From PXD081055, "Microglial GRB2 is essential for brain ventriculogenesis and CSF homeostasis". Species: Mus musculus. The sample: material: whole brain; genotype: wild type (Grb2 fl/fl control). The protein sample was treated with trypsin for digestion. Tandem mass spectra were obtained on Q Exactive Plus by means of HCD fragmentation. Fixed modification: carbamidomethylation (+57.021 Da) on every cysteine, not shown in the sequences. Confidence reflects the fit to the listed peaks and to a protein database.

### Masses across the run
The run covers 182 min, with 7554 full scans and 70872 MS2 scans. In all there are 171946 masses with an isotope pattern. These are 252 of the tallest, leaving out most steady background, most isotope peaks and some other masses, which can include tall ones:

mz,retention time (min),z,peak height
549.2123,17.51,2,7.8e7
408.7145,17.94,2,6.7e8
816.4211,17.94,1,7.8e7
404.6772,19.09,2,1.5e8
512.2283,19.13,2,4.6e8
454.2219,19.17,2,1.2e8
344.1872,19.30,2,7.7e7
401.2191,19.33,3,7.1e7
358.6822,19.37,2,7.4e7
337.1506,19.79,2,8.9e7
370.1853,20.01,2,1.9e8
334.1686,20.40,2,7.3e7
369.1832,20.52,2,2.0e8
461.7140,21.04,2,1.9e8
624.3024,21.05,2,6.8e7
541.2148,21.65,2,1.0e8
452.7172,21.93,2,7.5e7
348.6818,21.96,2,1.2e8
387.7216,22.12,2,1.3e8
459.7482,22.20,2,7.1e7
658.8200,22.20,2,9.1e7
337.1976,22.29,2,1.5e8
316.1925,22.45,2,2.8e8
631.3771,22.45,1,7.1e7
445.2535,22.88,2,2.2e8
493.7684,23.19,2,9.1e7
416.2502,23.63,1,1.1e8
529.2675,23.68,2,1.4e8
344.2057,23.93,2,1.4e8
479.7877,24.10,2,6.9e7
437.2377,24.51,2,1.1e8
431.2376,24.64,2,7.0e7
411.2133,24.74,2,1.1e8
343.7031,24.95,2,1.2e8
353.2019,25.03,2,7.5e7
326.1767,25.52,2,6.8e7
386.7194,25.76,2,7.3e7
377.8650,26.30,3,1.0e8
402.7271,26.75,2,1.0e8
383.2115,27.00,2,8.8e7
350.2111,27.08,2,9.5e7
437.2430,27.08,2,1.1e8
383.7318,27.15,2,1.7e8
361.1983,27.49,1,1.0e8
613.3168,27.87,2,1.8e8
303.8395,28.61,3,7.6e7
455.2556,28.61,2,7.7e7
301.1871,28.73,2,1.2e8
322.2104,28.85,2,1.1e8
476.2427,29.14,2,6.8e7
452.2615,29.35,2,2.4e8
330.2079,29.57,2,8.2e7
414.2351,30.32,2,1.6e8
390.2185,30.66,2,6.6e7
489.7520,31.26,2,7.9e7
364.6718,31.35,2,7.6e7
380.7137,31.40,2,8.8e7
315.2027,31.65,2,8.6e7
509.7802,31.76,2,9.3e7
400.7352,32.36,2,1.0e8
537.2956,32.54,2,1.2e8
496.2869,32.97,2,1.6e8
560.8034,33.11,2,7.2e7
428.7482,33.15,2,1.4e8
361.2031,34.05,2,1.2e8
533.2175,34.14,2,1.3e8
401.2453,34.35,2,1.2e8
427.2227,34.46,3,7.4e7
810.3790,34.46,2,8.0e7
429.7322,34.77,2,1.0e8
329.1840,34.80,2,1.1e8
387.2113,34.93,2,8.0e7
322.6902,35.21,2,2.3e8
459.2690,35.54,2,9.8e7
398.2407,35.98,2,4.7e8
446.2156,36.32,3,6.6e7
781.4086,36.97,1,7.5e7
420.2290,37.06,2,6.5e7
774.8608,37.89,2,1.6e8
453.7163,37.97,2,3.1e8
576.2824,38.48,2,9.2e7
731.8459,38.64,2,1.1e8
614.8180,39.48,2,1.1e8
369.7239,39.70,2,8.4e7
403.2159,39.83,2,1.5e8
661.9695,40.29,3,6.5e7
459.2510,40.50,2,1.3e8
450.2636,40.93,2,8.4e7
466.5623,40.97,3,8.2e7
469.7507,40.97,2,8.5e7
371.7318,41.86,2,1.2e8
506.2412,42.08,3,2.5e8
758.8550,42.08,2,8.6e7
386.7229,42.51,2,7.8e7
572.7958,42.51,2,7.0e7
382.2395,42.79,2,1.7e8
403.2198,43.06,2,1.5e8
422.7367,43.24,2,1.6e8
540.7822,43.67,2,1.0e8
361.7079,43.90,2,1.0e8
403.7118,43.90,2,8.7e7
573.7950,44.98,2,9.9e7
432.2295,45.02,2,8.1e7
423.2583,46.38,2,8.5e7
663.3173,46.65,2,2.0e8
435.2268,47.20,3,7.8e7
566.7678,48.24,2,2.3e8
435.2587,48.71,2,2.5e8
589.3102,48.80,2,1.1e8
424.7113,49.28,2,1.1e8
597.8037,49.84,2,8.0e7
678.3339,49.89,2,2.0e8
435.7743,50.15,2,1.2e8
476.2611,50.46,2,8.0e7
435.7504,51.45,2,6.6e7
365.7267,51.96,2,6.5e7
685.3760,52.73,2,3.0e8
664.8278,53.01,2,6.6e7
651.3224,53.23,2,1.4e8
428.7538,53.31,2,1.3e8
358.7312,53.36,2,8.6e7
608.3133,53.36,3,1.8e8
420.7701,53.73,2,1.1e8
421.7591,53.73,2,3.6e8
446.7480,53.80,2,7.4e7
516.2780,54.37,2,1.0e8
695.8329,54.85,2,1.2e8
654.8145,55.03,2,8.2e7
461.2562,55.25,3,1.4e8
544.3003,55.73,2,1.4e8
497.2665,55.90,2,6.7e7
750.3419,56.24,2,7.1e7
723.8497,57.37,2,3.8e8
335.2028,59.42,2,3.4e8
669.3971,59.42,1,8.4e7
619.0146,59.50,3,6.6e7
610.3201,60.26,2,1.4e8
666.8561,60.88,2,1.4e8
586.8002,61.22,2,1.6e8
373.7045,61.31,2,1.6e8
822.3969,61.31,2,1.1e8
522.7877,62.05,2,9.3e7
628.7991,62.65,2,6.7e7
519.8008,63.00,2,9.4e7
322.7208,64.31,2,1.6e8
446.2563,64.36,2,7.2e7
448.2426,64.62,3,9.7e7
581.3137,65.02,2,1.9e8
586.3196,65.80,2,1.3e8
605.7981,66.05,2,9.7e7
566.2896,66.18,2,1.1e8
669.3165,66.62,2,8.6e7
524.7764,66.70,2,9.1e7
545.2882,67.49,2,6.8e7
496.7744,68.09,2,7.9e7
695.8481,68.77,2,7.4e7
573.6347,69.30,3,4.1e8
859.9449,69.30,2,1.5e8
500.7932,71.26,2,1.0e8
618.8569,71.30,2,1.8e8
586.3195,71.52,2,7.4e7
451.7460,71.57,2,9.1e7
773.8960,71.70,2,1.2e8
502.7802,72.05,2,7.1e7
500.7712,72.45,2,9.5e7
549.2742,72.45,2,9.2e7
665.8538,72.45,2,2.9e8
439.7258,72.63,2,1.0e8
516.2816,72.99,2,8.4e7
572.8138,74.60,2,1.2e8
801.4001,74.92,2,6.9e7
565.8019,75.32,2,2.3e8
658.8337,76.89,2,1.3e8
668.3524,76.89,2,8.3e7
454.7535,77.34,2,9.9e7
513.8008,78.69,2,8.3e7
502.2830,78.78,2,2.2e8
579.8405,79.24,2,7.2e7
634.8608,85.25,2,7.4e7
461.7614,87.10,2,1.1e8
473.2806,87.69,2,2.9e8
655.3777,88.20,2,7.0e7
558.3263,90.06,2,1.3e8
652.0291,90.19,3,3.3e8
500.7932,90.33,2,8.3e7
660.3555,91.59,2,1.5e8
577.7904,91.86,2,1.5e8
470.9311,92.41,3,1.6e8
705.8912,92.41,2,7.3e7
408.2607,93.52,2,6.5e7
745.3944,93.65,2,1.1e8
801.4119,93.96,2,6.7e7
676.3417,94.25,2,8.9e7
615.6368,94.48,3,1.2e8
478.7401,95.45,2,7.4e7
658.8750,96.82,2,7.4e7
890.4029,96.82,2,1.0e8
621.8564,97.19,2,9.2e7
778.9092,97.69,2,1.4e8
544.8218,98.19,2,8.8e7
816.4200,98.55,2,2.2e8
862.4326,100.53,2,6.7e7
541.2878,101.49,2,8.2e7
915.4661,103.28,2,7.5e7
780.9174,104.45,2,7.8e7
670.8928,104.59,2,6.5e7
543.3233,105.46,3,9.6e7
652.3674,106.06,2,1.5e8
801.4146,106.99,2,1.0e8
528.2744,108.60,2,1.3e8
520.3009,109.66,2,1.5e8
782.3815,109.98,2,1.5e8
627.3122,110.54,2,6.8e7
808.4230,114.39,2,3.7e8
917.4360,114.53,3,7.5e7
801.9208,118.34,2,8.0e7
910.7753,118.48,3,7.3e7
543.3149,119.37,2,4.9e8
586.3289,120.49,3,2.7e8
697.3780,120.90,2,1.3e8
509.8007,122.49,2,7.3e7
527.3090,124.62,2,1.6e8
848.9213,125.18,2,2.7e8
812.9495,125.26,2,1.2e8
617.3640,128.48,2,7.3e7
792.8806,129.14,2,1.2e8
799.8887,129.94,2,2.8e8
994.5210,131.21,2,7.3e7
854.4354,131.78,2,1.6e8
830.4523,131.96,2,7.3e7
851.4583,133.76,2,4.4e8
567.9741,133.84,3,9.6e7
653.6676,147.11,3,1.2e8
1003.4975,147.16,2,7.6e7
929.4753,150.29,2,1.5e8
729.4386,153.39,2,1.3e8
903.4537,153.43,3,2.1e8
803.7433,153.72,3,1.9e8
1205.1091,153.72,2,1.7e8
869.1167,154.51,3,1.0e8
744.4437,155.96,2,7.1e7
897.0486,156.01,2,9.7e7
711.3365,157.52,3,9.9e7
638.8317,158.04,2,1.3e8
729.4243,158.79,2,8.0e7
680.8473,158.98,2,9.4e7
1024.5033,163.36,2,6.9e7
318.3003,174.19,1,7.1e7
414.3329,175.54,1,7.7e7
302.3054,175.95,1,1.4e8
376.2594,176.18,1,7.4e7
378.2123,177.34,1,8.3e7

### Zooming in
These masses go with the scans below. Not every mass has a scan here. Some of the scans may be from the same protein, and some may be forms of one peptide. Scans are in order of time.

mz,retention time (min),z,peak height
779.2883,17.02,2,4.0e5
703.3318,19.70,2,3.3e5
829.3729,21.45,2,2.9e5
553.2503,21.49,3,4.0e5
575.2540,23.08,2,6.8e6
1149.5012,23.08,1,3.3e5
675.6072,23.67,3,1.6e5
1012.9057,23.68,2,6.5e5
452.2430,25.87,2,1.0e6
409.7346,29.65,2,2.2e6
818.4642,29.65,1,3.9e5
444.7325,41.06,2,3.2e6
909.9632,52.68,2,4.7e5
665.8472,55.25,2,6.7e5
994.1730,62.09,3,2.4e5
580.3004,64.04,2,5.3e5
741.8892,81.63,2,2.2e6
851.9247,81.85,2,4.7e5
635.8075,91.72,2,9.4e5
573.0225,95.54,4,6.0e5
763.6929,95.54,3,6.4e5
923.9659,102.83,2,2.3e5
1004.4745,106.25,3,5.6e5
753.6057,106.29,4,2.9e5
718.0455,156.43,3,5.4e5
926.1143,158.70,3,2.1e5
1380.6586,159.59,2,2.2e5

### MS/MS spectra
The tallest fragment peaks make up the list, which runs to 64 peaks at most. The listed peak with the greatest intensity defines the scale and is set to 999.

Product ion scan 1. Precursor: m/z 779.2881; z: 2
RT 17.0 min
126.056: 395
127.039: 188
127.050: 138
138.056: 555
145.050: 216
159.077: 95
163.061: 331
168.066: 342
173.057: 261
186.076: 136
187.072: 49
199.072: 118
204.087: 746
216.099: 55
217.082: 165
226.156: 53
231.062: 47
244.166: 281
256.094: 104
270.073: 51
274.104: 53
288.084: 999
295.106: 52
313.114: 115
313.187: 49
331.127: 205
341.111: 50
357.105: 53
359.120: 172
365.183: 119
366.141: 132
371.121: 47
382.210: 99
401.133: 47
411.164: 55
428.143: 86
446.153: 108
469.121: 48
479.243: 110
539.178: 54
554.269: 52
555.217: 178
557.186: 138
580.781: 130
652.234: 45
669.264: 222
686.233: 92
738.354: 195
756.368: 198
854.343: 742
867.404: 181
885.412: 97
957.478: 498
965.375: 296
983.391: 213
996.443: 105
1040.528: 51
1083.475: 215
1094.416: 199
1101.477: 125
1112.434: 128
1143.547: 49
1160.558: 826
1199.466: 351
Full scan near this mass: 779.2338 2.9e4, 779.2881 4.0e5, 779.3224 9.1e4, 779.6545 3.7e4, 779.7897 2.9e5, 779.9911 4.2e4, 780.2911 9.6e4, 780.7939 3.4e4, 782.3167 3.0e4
Peak assignments:
ion	m/z
internal AS	159.077
b2	173.057
internal DA	187.072
internal SE-18	199.072
internal SE	217.082
y2-18	226.156
internal DD	231.062
y2	244.166
internal DAS-18	256.094
b3-18	270.073
internal DAS	274.104
b3	288.084
y3-98	313.187
a4	331.127
b4-18	341.111
b4	359.120
y3	411.164
b5-18	428.143
b5	446.153
y5	555.217
b6-18	557.186
y6-17	652.234
y6	669.264
b7-18	686.233
y8-98	756.368
y8	854.343
y9-98	885.412
y9-18	965.375
y9	983.391
y10-18	1094.416
y11-98	1101.477
y10	1112.434
y11	1199.466
Top hit: GDDASEEGQNGSS(ph)PK
Confidence in the match: high
Source protein: Alpha-adducin (Add1, Q9QYC0)

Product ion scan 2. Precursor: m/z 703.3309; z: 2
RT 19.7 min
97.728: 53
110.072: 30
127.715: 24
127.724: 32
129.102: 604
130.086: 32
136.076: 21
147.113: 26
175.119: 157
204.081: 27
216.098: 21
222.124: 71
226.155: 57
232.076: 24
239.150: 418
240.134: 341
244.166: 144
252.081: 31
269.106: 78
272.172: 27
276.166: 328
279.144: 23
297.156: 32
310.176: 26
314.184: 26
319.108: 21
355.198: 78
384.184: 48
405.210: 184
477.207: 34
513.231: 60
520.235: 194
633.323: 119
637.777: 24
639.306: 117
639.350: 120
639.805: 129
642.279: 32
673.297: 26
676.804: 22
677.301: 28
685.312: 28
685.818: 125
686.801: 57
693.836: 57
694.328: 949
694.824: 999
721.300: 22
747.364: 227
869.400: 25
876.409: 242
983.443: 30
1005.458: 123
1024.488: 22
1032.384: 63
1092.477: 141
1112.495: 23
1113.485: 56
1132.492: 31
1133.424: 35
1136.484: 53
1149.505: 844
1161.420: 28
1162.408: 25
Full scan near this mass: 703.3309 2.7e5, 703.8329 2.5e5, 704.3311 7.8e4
Peak assignments:
ion	m/z
y1	175.119
b2-18	239.150
b2-17	240.134
y2	276.166
b3-17	297.156
b3	314.184
b4-17	384.184
y3	405.210
b5-17	513.231
y4	520.235
y5	633.323
y11^2	639.306
y11^2 iso1	639.805
b6-17	642.279
precursor-18^2	694.328
precursor-17^2	694.824
y6	747.364
b8-17	869.400
y7	876.409
b9-18	983.443
y8	1005.458
y9	1092.477
b10-18	1112.495
y10	1149.505
Top hit: QKGSEENLDETR
Confidence in the match: high
Source protein: Alpha-adducin (Add1, Q9QYC0)

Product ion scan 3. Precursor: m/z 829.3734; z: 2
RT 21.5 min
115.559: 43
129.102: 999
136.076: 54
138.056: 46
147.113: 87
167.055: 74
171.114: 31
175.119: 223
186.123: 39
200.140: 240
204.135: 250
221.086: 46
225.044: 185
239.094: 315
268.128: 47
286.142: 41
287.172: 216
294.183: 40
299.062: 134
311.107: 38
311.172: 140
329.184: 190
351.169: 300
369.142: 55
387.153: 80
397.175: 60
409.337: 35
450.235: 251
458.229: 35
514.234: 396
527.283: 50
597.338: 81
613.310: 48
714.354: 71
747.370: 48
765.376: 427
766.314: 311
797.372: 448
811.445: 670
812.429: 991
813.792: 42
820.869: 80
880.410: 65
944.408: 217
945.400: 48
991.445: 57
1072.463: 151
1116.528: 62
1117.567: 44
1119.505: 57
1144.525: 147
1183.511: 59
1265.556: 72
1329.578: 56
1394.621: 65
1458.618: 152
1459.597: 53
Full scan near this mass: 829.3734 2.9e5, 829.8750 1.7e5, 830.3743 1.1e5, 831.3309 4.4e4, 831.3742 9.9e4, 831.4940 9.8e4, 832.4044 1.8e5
Peak assignments:
ion	m/z
y1-18	129.102
Y immonium	136.076
y1	147.113
y2-18	186.123
b2	200.140
y2	204.135
y3-64	287.172
b3-18	311.172
b3	329.184
y3	351.169
internal EEQ-18	369.142
internal EEQ	387.153
y4-64	450.235
b4	458.229
y4	514.234
y5	613.310
b6	714.354
precursor-17^2	820.869
y8-64	880.410
b8	944.408
y9	1072.463
a10	1116.528
b10	1144.525
y10-17	1183.511
y11	1329.578
y12-64	1394.621
y12	1458.618
Top hit: AKEEQQDDTVYM(ox)GK
Confidence in the match: high
Source protein: Dynactin subunit 1 (Dctn1, O08788)

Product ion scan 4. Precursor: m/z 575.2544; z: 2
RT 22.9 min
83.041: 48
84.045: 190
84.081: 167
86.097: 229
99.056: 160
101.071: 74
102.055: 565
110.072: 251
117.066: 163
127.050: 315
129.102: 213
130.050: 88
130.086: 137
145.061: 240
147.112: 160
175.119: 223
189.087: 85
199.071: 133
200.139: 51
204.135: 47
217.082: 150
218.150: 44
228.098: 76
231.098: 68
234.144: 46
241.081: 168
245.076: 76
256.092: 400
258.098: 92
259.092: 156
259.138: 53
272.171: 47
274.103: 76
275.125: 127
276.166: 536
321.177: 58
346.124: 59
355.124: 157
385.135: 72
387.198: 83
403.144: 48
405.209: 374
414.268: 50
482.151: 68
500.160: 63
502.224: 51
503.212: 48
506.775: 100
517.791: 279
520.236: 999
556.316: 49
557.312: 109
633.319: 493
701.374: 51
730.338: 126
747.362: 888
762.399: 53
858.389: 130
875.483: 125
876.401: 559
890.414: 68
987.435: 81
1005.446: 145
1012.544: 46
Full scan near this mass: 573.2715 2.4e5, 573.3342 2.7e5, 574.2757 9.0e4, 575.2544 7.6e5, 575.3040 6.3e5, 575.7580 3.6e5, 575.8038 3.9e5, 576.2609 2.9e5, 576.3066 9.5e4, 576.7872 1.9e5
Relative to scan 2, the neutral mass is about 256.15 Da lighter. Shared peaks include scan 2's y1, y2, y3, y4, y5, y6, y7 and y8.
Peak assignments:
ion	m/z
E-18 immonium	84.045
L/I immonium	86.097
E immonium	102.055
a2	117.066
b2-18	127.050
b2	145.061
y1	175.119
internal SE-28	189.087
internal SE-18	199.071
internal SE	217.082
internal ET	231.098
internal EE-18	241.081
internal DE	245.076
b3-18	256.092
internal EE	259.092
y2-17	259.138
b3	274.103
y2	276.166
internal SEE	346.124
b4-18	385.135
y3-18	387.198
b4	403.144
y3	405.209
b5-17	500.160
y4-18	502.224
y4-17	503.212
y4	520.236
y5	633.319
y6-17	730.338
y6	747.362
y7-18	858.389
y7	876.401
y8-18	987.435
y8	1005.446
Top hit: GSEENLDETR
Confidence in the match: high
Source protein: Alpha-adducin (Add1, Q9QYC0)
Further peaks fit a co-eluting peptide: HHLEALQSSK (2+, m/z 575.30): y1 147.112, y2 234.144, b2 275.125, y3 321.177, b6 701.374, y7 762.399, y8 875.483, y9 1012.544

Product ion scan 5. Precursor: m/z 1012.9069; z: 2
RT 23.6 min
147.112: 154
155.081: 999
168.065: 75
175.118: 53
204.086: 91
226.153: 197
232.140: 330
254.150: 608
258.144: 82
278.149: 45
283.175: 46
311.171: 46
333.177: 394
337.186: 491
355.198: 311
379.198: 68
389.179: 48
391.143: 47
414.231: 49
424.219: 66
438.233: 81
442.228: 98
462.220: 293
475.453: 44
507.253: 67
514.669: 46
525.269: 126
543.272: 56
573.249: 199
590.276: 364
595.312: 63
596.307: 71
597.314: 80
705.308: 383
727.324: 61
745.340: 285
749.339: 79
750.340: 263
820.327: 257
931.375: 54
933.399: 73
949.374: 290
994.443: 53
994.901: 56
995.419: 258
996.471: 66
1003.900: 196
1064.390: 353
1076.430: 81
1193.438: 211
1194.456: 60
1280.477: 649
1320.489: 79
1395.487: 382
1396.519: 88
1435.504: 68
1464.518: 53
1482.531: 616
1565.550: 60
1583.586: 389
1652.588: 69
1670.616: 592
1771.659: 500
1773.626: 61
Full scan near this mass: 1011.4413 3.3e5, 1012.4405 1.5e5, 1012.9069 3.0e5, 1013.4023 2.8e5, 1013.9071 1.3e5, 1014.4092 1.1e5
Peak assignments:
ion	m/z
y1	147.112
b2	155.081
a3	226.153
b3	254.150
y2-18	258.144
y3	333.177
b4-18	337.186
b4	355.198
internal STSD	391.143
a5	414.231
b5-18	424.219
b5	442.228
y4	462.220
b6-18	525.269
b6	543.272
y5-17	573.249
y5	590.276
y6	705.308
b8-18	727.324
b8	745.340
y7	820.327
y8-18	931.375
y8	949.374
precursor-18^2	1003.900
y9	1064.390
b11	1076.430
y10	1193.438
y11	1280.477
b13	1320.489
y12	1395.487
y13-18	1464.518
y13	1482.531
y14-18	1565.550
y14	1583.586
y15-18	1652.588
y15	1670.616
y16	1771.659
Top hit: PGVTSTSDSEDEDDQEGEK
Confidence in the match: high
Source protein: PC4 and SFRS1-interacting protein (Psip1, Q99JF8)

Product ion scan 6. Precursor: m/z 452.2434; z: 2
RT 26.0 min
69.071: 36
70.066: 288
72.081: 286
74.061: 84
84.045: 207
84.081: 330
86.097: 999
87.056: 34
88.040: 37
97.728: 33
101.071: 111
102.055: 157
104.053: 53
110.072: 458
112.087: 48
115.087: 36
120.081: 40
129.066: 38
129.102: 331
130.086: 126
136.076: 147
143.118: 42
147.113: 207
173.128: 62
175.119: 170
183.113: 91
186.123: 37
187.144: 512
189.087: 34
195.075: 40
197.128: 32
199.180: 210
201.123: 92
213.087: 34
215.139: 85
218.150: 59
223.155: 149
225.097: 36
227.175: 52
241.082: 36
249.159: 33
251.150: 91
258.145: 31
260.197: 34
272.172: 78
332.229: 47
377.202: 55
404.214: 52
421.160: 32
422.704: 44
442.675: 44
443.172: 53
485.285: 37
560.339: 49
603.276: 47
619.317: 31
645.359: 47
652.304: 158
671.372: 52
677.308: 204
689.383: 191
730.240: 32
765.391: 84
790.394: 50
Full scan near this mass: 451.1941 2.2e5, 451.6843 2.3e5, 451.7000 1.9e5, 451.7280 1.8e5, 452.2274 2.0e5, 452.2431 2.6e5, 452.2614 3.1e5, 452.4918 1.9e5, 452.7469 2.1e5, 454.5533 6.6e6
Peak assignments:
ion	m/z
E-18 immonium	84.045
K-17 immonium	84.081
L/I immonium	86.097
E immonium	102.055
y1-18	129.102
y1-17	130.086
y1	147.113
a2	173.128
b2-18	183.113
b2	201.123
y2	218.150
y3-17	258.145
y4	404.214
y8	790.394
Top hit: LSEGLEGAK
Confidence in the match: high
Source protein: Nondiscriminating glutamyl-tRNA synthetase EARS2, mitochondrial (Ears2, Q9CXJ1)

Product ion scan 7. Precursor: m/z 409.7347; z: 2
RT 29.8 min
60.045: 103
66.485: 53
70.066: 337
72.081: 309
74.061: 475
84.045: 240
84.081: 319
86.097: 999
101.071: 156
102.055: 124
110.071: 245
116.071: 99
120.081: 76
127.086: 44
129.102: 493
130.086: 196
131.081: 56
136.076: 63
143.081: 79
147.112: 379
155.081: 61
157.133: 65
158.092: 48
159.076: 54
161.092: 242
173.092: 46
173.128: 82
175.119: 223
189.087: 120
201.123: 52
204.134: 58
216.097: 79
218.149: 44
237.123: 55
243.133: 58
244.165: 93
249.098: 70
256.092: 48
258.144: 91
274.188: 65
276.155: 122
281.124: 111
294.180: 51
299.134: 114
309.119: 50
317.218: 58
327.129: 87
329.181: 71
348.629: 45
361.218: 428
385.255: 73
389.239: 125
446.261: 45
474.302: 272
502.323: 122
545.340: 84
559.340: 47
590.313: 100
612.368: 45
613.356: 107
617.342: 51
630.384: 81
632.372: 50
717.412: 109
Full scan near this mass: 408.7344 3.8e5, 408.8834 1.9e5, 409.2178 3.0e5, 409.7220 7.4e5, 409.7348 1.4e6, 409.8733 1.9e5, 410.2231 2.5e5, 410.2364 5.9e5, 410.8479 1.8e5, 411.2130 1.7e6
Peak assignments:
ion	m/z
S immonium	60.045
a1	74.061
E-18 immonium	84.045
K-17 immonium	84.081
L/I immonium	86.097
Q immonium	101.071
E immonium	102.055
y1-18	129.102
y1-17	130.086
y1	147.112
a2	161.092
b2	189.087
y2-18	258.144
y2	276.155
b3-18	299.134
internal SQL	329.181
y3	389.239
y4	502.323
y5-18	612.368
y5-17	613.356
y5	630.384
y6	717.412
Top hit: TSQLLEK
Confidence in the match: high
Source protein: Dynactin subunit 1 (Dctn1, O08788)

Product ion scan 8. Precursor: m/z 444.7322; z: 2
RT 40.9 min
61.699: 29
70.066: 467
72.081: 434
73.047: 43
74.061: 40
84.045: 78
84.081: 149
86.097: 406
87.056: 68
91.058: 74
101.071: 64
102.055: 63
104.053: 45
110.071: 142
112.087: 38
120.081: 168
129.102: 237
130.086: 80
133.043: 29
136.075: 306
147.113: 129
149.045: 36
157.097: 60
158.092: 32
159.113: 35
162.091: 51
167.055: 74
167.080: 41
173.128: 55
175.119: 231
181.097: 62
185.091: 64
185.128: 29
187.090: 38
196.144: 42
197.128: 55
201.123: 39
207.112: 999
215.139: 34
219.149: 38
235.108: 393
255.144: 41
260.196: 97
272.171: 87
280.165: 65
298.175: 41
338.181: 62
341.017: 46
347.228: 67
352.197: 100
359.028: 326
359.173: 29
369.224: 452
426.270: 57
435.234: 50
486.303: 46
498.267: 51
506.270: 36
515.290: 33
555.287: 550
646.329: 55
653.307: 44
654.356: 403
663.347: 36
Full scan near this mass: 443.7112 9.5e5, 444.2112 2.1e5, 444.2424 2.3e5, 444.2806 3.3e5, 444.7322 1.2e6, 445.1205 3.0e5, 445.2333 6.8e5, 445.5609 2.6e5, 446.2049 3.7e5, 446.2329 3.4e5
Peak assignments:
ion	m/z
P immonium	70.066
V immonium	72.081
E-18 immonium	84.045
E immonium	102.055
R-17 immonium	112.087
F immonium	120.081
internal VG-28	129.102
internal VG	157.097
y1-17	158.092
y1	175.119
a2	207.112
b2	235.108
y2-17	255.144
y2	272.171
y3-17	352.197
y3	369.224
y4	498.267
y5	555.287
y6	654.356
Top hit: SFVGEPPR
Confidence in the match: high
Source protein: Intercellular adhesion molecule 5 (Icam5, Q60625)

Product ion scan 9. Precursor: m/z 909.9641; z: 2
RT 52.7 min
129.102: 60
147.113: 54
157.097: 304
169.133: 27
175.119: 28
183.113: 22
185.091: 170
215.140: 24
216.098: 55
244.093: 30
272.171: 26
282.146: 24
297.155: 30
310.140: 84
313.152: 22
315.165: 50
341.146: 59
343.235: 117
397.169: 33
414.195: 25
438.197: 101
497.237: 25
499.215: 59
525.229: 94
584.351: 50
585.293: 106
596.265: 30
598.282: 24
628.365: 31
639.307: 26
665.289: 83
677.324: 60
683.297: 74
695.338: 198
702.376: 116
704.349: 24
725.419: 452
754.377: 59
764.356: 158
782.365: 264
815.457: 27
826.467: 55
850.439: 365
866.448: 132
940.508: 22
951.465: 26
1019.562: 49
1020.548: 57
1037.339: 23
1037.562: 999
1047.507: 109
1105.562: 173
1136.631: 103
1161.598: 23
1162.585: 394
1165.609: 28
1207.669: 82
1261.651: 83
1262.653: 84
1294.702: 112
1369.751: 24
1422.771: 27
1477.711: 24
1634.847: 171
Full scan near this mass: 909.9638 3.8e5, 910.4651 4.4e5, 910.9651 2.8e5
Peak assignments:
ion	m/z
y1-18	129.102
y1	147.113
a2	157.097
b2	185.091
internal QS	216.098
internal DQ	244.093
b3	282.146
internal PPD	310.140
internal PNT	313.152
internal PDQ	341.146
y3	343.235
b4	397.169
internal PPDQ	438.197
a5	497.237
internal PDQSA	499.215
b5	525.229
internal PPDQSA	596.265
internal PDQSAV	598.282
y6	628.365
b7-18	665.289
b7	683.297
y7	725.419
a8	754.377
b8-18	764.356
b8	782.365
y8	826.467
y17^2	866.448
y9	940.508
y10-18	1019.562
y10-17	1020.548
y10	1037.562
y11	1136.631
y12	1207.669
y13	1294.702
y14	1422.771
y16	1634.847
Top hit: SPPDQSAVPNTPPSTPVK
Confidence in the match: high
Source protein: Alpha-adducin (Add1, Q9QYC0)

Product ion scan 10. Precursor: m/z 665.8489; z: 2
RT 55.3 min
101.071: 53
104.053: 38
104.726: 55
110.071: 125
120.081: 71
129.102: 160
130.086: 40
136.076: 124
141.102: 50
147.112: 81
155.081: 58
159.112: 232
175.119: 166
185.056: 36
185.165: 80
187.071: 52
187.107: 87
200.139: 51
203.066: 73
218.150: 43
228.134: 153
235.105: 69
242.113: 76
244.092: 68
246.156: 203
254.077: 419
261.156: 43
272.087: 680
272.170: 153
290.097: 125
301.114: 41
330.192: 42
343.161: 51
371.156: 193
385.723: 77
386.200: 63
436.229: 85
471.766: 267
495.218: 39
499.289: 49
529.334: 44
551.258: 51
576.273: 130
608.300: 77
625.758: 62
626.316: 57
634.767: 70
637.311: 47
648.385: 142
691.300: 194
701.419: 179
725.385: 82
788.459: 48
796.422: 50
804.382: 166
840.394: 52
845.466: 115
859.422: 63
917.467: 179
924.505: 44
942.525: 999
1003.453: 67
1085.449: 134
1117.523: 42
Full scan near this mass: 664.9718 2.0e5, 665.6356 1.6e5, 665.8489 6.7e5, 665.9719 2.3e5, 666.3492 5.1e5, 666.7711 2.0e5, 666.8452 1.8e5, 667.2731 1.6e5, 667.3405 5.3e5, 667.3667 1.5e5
Peak assignments:
ion	m/z
y1-18	129.102
y1-17	130.086
y1	147.112
b2-18	185.056
y2-18	200.139
b2	203.066
y2	218.150
internal PGS	242.113
b3-18	272.087
b3	290.097
b4-18	371.156
y8-18^2	385.723
y10^2	471.766
y7	701.419
y9	845.466
y10	942.525
Top hit: DSSVPGSPSSIVAK
Confidence in the match: high
Source protein: Dematin (Dmtn, Q9WV69)

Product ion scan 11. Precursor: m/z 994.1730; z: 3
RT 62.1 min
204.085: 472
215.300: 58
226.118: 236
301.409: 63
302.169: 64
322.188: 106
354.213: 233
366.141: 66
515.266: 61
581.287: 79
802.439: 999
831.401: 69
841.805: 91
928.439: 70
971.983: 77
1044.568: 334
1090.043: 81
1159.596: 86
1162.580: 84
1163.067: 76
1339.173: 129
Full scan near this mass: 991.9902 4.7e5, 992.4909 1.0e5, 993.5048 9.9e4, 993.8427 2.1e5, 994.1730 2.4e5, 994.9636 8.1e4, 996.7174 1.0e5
Peak assignments:
ion	m/z
internal PQ	226.118
b3	302.169
internal PQK	354.213
y8	802.439
y19-17^2	928.439
y10	1044.568
y11	1159.596
y23^2	1162.580
y26^2	1339.173
Top hit: SITPQKPEPKPETGSGNADEIPSSVVASR as its M+2 isotope
Confidence in the match: low
Source protein: Oligophrenin-1 (Ophn1, Q99J31), if the peptide is right

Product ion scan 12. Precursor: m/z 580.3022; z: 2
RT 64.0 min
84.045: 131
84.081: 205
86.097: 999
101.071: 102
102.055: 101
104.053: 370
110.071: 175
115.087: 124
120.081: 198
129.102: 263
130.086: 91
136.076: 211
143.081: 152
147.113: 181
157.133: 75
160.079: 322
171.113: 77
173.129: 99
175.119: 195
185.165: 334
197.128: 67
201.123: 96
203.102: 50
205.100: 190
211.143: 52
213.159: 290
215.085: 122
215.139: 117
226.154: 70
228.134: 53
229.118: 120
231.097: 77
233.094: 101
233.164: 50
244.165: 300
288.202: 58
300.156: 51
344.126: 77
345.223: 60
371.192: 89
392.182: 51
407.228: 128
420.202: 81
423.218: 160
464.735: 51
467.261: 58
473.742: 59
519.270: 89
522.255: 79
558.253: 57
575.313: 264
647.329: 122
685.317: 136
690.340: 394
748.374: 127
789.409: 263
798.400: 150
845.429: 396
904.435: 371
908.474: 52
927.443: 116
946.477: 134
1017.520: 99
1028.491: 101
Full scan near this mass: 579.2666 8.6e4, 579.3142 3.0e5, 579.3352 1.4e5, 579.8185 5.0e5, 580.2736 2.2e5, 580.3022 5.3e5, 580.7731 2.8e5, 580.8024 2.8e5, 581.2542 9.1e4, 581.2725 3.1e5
Peak assignments:
ion	m/z
E-18 immonium	84.045
L/I immonium	86.097
E immonium	102.055
a2	115.087
b2	143.081
y1	175.119
y2	288.202
internal ALD	300.156
b4	371.192
y5	575.313
y6	690.340
y7	789.409
y8	904.435
y9	1017.520
Top hit: AALDVDGETLR
Confidence in the match: high
Source protein: Intercellular adhesion molecule 5 (Icam5, Q60625)

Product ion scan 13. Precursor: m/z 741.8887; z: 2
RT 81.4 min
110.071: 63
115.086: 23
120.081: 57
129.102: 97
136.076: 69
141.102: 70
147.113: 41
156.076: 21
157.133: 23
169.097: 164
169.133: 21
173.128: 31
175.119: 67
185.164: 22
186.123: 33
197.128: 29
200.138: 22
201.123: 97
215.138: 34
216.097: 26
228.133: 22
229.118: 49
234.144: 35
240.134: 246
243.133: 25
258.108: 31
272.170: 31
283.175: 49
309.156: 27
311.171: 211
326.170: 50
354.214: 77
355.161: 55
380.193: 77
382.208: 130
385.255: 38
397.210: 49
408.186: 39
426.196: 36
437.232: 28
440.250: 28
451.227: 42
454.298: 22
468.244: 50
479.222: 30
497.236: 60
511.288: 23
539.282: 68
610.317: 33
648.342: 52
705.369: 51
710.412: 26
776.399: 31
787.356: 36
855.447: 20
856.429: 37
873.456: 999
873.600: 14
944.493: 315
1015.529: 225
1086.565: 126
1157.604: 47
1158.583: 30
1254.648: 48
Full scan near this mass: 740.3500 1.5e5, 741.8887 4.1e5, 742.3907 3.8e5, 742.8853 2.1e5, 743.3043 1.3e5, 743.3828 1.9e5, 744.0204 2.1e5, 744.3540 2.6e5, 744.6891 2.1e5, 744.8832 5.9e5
Peak assignments:
ion	m/z
F immonium	120.081
internal PA-28	141.102
internal PA	169.097
y1	175.119
a2	201.123
b2	229.118
internal PAA	240.134
internal PAAA	311.171
b3	326.170
y8-17^2	380.193
internal PAAAA	382.208
b4	397.210
y9^2	437.232
a5	440.250
b5	468.244
a6	511.288
b6	539.282
b7	610.317
y6	648.342
y7	705.369
y8	776.399
y9-18	855.447
y9-17	856.429
y9	873.456
y10	944.493
y11	1015.529
y12	1086.565
y13	1157.604
y14	1254.648
Top hit: DLPAAAAPAGPASFAR
Confidence in the match: high
Source protein: 6-phosphogluconolactonase (Pgls, Q9CQ60)

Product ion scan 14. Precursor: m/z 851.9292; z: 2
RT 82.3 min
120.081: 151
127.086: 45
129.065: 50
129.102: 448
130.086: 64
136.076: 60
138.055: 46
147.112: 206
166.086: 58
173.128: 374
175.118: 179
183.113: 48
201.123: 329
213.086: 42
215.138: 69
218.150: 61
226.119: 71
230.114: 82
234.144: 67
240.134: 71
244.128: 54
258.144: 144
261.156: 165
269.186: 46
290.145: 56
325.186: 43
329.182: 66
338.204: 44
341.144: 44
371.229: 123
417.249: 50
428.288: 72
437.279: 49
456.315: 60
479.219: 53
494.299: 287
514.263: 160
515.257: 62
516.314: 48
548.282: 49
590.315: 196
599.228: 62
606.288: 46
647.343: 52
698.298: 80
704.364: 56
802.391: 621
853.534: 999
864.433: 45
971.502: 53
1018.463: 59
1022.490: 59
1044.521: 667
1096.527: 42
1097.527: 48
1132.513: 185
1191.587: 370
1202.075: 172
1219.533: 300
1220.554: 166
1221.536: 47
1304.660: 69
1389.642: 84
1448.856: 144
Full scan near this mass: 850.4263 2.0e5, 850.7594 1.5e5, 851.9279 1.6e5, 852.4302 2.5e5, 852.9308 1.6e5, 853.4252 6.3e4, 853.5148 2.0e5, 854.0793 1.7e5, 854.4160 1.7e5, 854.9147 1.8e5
Peak assignments:
ion	m/z
y1-18	129.102
y1-17	130.086
y1	147.112
a2	173.128
b2-18	183.113
b2	201.123
y2	218.150
internal GSV-18	226.119
internal GLS-18	240.134
internal GSV	244.128
internal GLS	258.144
y3-18	329.182
b4	371.229
y6	590.315
y8	802.391
y10	1018.463
b11-17	1096.527
b11-17 iso1	1097.527
y11	1132.513
y12	1219.533
y14	1389.642
Top hit: SLLGLSNSEPN(deam)GSVEAK
Confidence in the match: fairly high
Source protein: Striatin-3 (Strn3, Q9ERG2)

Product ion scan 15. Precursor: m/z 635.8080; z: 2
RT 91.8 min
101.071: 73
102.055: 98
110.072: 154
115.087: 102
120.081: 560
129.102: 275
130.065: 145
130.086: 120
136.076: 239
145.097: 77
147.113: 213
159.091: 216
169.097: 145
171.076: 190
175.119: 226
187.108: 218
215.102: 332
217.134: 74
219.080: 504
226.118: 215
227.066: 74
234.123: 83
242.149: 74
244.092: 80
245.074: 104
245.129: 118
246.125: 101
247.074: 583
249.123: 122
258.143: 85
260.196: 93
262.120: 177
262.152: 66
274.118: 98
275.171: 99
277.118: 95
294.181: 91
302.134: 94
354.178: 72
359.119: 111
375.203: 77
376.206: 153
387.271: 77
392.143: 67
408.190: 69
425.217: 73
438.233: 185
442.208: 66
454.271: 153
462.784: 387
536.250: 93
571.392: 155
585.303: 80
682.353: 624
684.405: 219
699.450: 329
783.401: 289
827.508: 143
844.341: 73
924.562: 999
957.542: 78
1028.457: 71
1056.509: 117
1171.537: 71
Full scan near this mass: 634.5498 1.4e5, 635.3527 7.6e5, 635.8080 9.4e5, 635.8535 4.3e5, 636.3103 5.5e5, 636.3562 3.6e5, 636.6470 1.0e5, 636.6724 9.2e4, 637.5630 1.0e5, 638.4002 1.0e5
Peak assignments:
ion	m/z
Q immonium	101.071
F immonium	120.081
y1-18	129.102
y1-17	130.086
Y immonium	136.076
y1	147.113
W immonium	159.091
a2	187.108
b2	215.102
y2-17	258.143
y2	275.171
b3	302.134
internal PFY	408.190
y3	438.233
internal PFYQ	536.250
y4	585.303
y5	682.353
y6	783.401
y8	1056.509
y9	1171.537
Top hit: VDSWTPFYQK
Confidence in the match: high
Source protein: Contactin-associated protein 1 (Cntnap1, O54991)

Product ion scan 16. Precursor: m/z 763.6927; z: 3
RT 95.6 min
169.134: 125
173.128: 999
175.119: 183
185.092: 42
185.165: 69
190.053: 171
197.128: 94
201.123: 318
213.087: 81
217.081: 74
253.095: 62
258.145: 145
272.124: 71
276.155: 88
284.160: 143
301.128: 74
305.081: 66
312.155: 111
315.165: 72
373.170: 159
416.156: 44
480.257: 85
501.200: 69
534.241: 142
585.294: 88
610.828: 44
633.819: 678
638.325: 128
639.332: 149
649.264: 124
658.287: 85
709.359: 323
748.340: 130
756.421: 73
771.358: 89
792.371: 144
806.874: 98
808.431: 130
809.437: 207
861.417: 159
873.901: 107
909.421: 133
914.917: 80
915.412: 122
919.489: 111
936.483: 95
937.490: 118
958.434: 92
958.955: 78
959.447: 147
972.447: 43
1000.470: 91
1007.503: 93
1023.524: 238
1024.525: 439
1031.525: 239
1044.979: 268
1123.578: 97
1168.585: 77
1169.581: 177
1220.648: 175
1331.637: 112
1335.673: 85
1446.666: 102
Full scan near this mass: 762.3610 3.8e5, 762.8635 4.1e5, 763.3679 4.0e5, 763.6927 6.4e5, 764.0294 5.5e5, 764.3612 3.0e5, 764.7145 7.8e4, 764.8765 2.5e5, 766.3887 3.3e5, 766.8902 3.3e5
Peak assignments:
ion	m/z
a2	173.128
b2	201.123
internal HD	253.095
b3	258.145
internal GDV	272.124
y2	276.155
internal YH	301.128
b4	373.170
internal YHD	416.156
y4	534.241
y5	649.264
b12^2	658.287
y6	748.340
y13^2	792.371
y7	861.417
y14^2	873.901
y15^2	909.421
b9	958.434
y16^2	958.955
y9	1031.525
y18^2	1044.979
y10	1168.585
y11	1331.637
y12	1446.666
Top hit: SLGDVAYHDYHGILVDEEEK
Confidence in the match: high
Source protein: Alpha-adducin (Add1, Q9QYC0)

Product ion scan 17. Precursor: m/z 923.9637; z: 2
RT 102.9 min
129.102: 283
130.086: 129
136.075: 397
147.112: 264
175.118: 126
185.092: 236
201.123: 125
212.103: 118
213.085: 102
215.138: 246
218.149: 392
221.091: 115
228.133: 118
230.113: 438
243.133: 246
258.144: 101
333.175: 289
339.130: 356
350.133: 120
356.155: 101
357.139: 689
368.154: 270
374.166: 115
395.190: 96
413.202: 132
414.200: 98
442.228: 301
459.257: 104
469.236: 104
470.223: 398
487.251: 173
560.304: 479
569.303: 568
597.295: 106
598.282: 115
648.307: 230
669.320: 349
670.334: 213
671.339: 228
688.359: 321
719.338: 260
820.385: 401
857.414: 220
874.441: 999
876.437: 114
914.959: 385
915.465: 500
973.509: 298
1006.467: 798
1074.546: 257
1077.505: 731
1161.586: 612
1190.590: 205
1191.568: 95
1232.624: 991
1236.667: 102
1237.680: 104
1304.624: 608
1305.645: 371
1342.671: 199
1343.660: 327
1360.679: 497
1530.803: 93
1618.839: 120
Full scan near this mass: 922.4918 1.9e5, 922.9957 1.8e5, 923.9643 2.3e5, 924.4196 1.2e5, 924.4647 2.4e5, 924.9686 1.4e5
Peak assignments:
ion	m/z
y1-18	129.102
y1-17	130.086
y1	147.112
y2-17	201.123
b2-18	212.103
b2-17	213.085
y2	218.149
internal NL	228.133
b2	230.113
internal SGL	258.144
y3	333.175
b4-18	356.155
b4-17	357.139
b4	374.166
internal NLDA	414.200
a5	459.257
b5-18	469.236
b5-17	470.223
b5	487.251
y5	560.304
b6-18	597.295
b6-17	598.282
b7-17	669.320
y6-17	671.339
y6	688.359
precursor-18^2	914.959
precursor-17^2	915.465
b10	973.509
y9	1074.546
y10	1161.586
y11	1232.624
y12-18	1342.671
y12-17	1343.660
y12	1360.679
y14	1530.803
Top hit: QTSGLQASTVWQNLDAK
Confidence in the match: fairly high
Source protein: Roundabout homolog 2 (Robo2, Q7TPD3)

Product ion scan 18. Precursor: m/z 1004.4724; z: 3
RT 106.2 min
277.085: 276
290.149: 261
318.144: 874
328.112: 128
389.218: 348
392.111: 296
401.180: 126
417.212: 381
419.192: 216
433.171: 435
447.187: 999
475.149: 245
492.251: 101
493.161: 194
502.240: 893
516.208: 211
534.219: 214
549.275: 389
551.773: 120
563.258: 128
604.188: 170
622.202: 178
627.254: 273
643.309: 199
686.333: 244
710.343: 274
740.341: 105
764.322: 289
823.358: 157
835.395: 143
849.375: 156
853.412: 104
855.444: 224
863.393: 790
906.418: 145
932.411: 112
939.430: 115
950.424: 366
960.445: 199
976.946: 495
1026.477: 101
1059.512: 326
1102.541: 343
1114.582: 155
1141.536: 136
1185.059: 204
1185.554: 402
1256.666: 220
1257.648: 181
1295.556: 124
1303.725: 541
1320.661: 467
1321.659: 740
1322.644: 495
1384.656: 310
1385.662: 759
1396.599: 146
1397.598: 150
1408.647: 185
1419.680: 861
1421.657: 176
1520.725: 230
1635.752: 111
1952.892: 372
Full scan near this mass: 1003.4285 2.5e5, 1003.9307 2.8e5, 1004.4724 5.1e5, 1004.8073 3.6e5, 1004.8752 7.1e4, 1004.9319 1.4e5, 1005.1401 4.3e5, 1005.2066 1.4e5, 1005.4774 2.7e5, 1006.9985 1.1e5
Peak assignments:
ion	m/z
internal PGY	318.144
internal VPGY	417.212
internal TPGY	419.192
internal PGYD	433.171
internal PGYE	447.187
y4	492.251
y9^2	502.240
internal PGYDT	534.219
y5	549.275
y10^2	551.773
b6	643.309
y6	686.333
y13^2	710.343
y8	906.418
b9	960.445
y18^2	976.946
y19^2	1026.477
b10	1059.512
y10	1102.541
y22^2	1185.059
y22^2 iso1	1185.554
y13	1419.680
y14	1520.725
y15	1635.752
y18	1952.892
Top hit: PVPGYEPGYVPGYDTPGYVPGYHGPGYR
Confidence in the match: fairly high
Source protein: Contactin-associated protein 1 (Cntnap1, O54991)

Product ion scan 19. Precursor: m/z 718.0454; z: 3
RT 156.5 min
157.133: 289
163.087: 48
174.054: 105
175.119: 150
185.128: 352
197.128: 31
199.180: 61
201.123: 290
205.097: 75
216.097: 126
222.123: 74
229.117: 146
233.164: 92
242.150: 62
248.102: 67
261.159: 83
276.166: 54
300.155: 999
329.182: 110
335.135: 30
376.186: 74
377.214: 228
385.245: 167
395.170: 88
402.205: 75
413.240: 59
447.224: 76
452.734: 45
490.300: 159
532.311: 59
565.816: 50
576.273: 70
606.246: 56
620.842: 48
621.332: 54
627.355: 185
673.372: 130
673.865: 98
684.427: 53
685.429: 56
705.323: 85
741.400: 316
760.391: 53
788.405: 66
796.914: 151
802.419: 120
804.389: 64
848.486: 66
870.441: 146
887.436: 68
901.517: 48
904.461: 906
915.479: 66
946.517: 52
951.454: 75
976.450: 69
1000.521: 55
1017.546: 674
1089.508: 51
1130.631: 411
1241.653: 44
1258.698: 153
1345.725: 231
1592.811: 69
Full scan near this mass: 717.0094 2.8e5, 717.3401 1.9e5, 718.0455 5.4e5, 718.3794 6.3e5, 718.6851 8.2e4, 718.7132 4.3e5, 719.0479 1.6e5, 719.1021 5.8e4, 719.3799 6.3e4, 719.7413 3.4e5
Peak assignments:
ion	m/z
a2	157.133
y1	175.119
b2	185.128
internal DL-28	201.123
internal FG	205.097
internal SQ	216.097
internal DL	229.117
internal LF-28	233.164
internal QL	242.150
internal GW(kyn)	248.102
internal LF	261.159
y2	276.166
b3	300.155
internal SQL	329.182
internal GW(kyn)S	335.135
internal DLF	376.186
y3	377.214
a4	385.245
internal FGW(kyn)	395.170
b4	413.240
internal ADLF	447.224
y7^2	452.734
y4	490.300
y9^2	565.816
y10-18^2	620.842
y10-17^2	621.332
y5	627.355
y6	741.400
y13-17^2	788.405
y13^2	796.914
y14^2	870.441
y7-17	887.436
y7	904.461
y8-17	1000.521
y8	1017.546
y9	1130.631
y10-17	1241.653
y10	1258.698
y11	1345.725
y13	1592.811
Top hit: LADLFGW(kyn)SQLIYNHITTR
Confidence in the match: fairly high
Source protein: Alpha-adducin (Add1, Q9QYC0)

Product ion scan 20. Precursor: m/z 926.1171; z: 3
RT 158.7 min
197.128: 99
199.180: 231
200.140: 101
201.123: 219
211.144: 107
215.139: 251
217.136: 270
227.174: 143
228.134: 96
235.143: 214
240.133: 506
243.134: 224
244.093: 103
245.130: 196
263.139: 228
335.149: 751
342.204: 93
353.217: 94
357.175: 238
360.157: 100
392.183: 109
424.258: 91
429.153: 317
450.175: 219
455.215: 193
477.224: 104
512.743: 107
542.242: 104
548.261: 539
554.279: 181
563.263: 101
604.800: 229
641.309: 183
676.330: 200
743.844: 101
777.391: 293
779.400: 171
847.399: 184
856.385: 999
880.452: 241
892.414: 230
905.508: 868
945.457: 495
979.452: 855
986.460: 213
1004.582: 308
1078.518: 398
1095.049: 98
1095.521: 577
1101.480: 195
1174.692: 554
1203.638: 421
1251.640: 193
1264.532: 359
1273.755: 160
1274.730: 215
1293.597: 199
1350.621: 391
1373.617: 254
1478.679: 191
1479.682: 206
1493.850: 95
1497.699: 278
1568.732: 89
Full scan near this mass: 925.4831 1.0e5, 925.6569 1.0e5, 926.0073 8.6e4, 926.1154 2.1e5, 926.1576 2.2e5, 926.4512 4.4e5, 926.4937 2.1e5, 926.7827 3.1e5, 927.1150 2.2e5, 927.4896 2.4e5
Peak assignments:
ion	m/z
internal PAA	240.133
y2	335.149
internal LLD	342.204
internal IPAA	353.217
internal PAALA	424.258
y3	450.175
y4	563.263
y6	777.391
b9	856.385
y7	892.414
y8	979.452
y9	1078.518
b12	1095.521
y11	1293.597
y12	1350.621
y13-18	1479.682
y13	1497.699
y14	1568.732
Top hit: M(ox)PGTDAPGIPAALAFGSQVSDTLLDCR
Confidence in the match: high
Source protein: Dynactin subunit 1 (Dctn1, O08788)

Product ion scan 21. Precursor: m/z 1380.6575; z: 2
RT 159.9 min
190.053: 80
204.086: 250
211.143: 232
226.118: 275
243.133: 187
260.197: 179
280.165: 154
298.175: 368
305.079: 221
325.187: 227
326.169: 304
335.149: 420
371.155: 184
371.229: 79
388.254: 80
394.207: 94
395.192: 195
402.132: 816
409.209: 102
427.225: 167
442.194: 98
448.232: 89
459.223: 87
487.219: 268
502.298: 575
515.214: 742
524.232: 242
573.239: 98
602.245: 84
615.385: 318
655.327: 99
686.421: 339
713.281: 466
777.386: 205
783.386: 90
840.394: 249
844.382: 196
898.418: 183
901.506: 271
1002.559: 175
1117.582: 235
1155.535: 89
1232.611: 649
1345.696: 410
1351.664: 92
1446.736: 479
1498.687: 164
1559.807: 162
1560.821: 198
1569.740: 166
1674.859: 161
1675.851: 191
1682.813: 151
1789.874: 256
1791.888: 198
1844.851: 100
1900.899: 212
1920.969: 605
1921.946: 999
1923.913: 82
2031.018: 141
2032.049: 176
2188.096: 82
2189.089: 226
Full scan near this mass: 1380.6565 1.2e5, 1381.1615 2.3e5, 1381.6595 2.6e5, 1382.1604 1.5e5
Peak assignments:
ion	m/z
y2	335.149
b6	573.239
y6	777.386
b9	840.394
b18	1682.813
y18	1920.969
y21	2188.096
Top hit: MPGTDAPGIPAALAFGSQVSDTLLDCR
Confidence in the match: low
Lower-ranked matches: YWAGHDKEAAAHRVQVTSQEYSAR, very low
Source protein: Dynactin subunit 1 (Dctn1, O08788), if the peptide is right

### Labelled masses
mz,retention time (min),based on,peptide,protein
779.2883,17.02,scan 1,GDDASEEGQNGSS(ph)PK,Add1
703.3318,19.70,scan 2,QKGSEENLDETR,Add1
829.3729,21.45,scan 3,AKEEQQDDTVYM(ox)GK,Dctn1
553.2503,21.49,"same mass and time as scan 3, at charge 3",AKEEQQDDTVYM(ox)GK,Dctn1
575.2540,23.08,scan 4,GSEENLDETR,Add1
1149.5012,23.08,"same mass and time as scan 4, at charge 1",GSEENLDETR,Add1
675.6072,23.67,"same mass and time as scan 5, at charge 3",PGVTSTSDSEDEDDQEGEK,Psip1
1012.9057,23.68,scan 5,PGVTSTSDSEDEDDQEGEK,Psip1
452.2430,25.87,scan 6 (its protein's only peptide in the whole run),LSEGLEGAK,Ears2 (rests on one peptide)
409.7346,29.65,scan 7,TSQLLEK,Dctn1
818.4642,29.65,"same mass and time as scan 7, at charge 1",TSQLLEK,Dctn1
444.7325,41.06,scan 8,SFVGEPPR,Icam5
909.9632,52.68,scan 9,SPPDQSAVPNTPPSTPVK,Add1
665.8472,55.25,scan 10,DSSVPGSPSSIVAK,Dmtn
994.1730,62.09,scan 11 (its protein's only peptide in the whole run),SITPQKPEPKPETGSGNADEIPSSVVASR as its M+2 isotope (uncertain),"Ophn1, if the peptide is right (rests on one peptide)"
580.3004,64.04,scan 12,AALDVDGETLR,Icam5
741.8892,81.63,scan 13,DLPAAAAPAGPASFAR,Pgls
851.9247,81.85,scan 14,SLLGLSNSEPN(deam)GSVEAK,Strn3
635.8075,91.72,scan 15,VDSWTPFYQK,Cntnap1
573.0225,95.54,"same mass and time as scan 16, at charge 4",SLGDVAYHDYHGILVDEEEK,Add1
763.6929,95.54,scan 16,SLGDVAYHDYHGILVDEEEK,Add1
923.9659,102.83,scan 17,QTSGLQASTVWQNLDAK,Robo2
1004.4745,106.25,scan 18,PVPGYEPGYVPGYDTPGYVPGYHGPGYR,Cntnap1
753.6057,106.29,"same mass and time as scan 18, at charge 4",PVPGYEPGYVPGYDTPGYVPGYHGPGYR,Cntnap1
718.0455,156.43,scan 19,LADLFGW(kyn)SQLIYNHITTR,Add1
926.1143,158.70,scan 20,M(ox)PGTDAPGIPAALAFGSQVSDTLLDCR,Dctn1
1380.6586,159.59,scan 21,MPGTDAPGIPAALAFGSQVSDTLLDCR (only a guess),"Dctn1, if the peptide is right"

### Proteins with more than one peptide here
- Scans 1, 2, 4, 9, 16 and 19: 6 peptides of Alpha-adducin (Add1, Q9QYC0). These scans cover residues 155-172, 264-283, 453-467, 583-594 and 600-617 of its 735 residues.
- Scans 3, 7 and 20: 3 peptides of Dynactin subunit 1 (Dctn1, O08788). These scans cover residues 805-831, 1155-1161 and 1237-1250 of its 1281 residues. Scan 21 may belong here too.
- Scans 8 and 12: 2 peptides of Intercellular adhesion molecule 5 (Icam5, Q60625). These scans cover residues 168-175 and 385-395 of its 917 residues.
- Scans 15 and 18: 2 peptides of Contactin-associated protein 1 (Cntnap1, O54991). These scans cover residues 109-118 and 1032-1059 of its 1385 residues.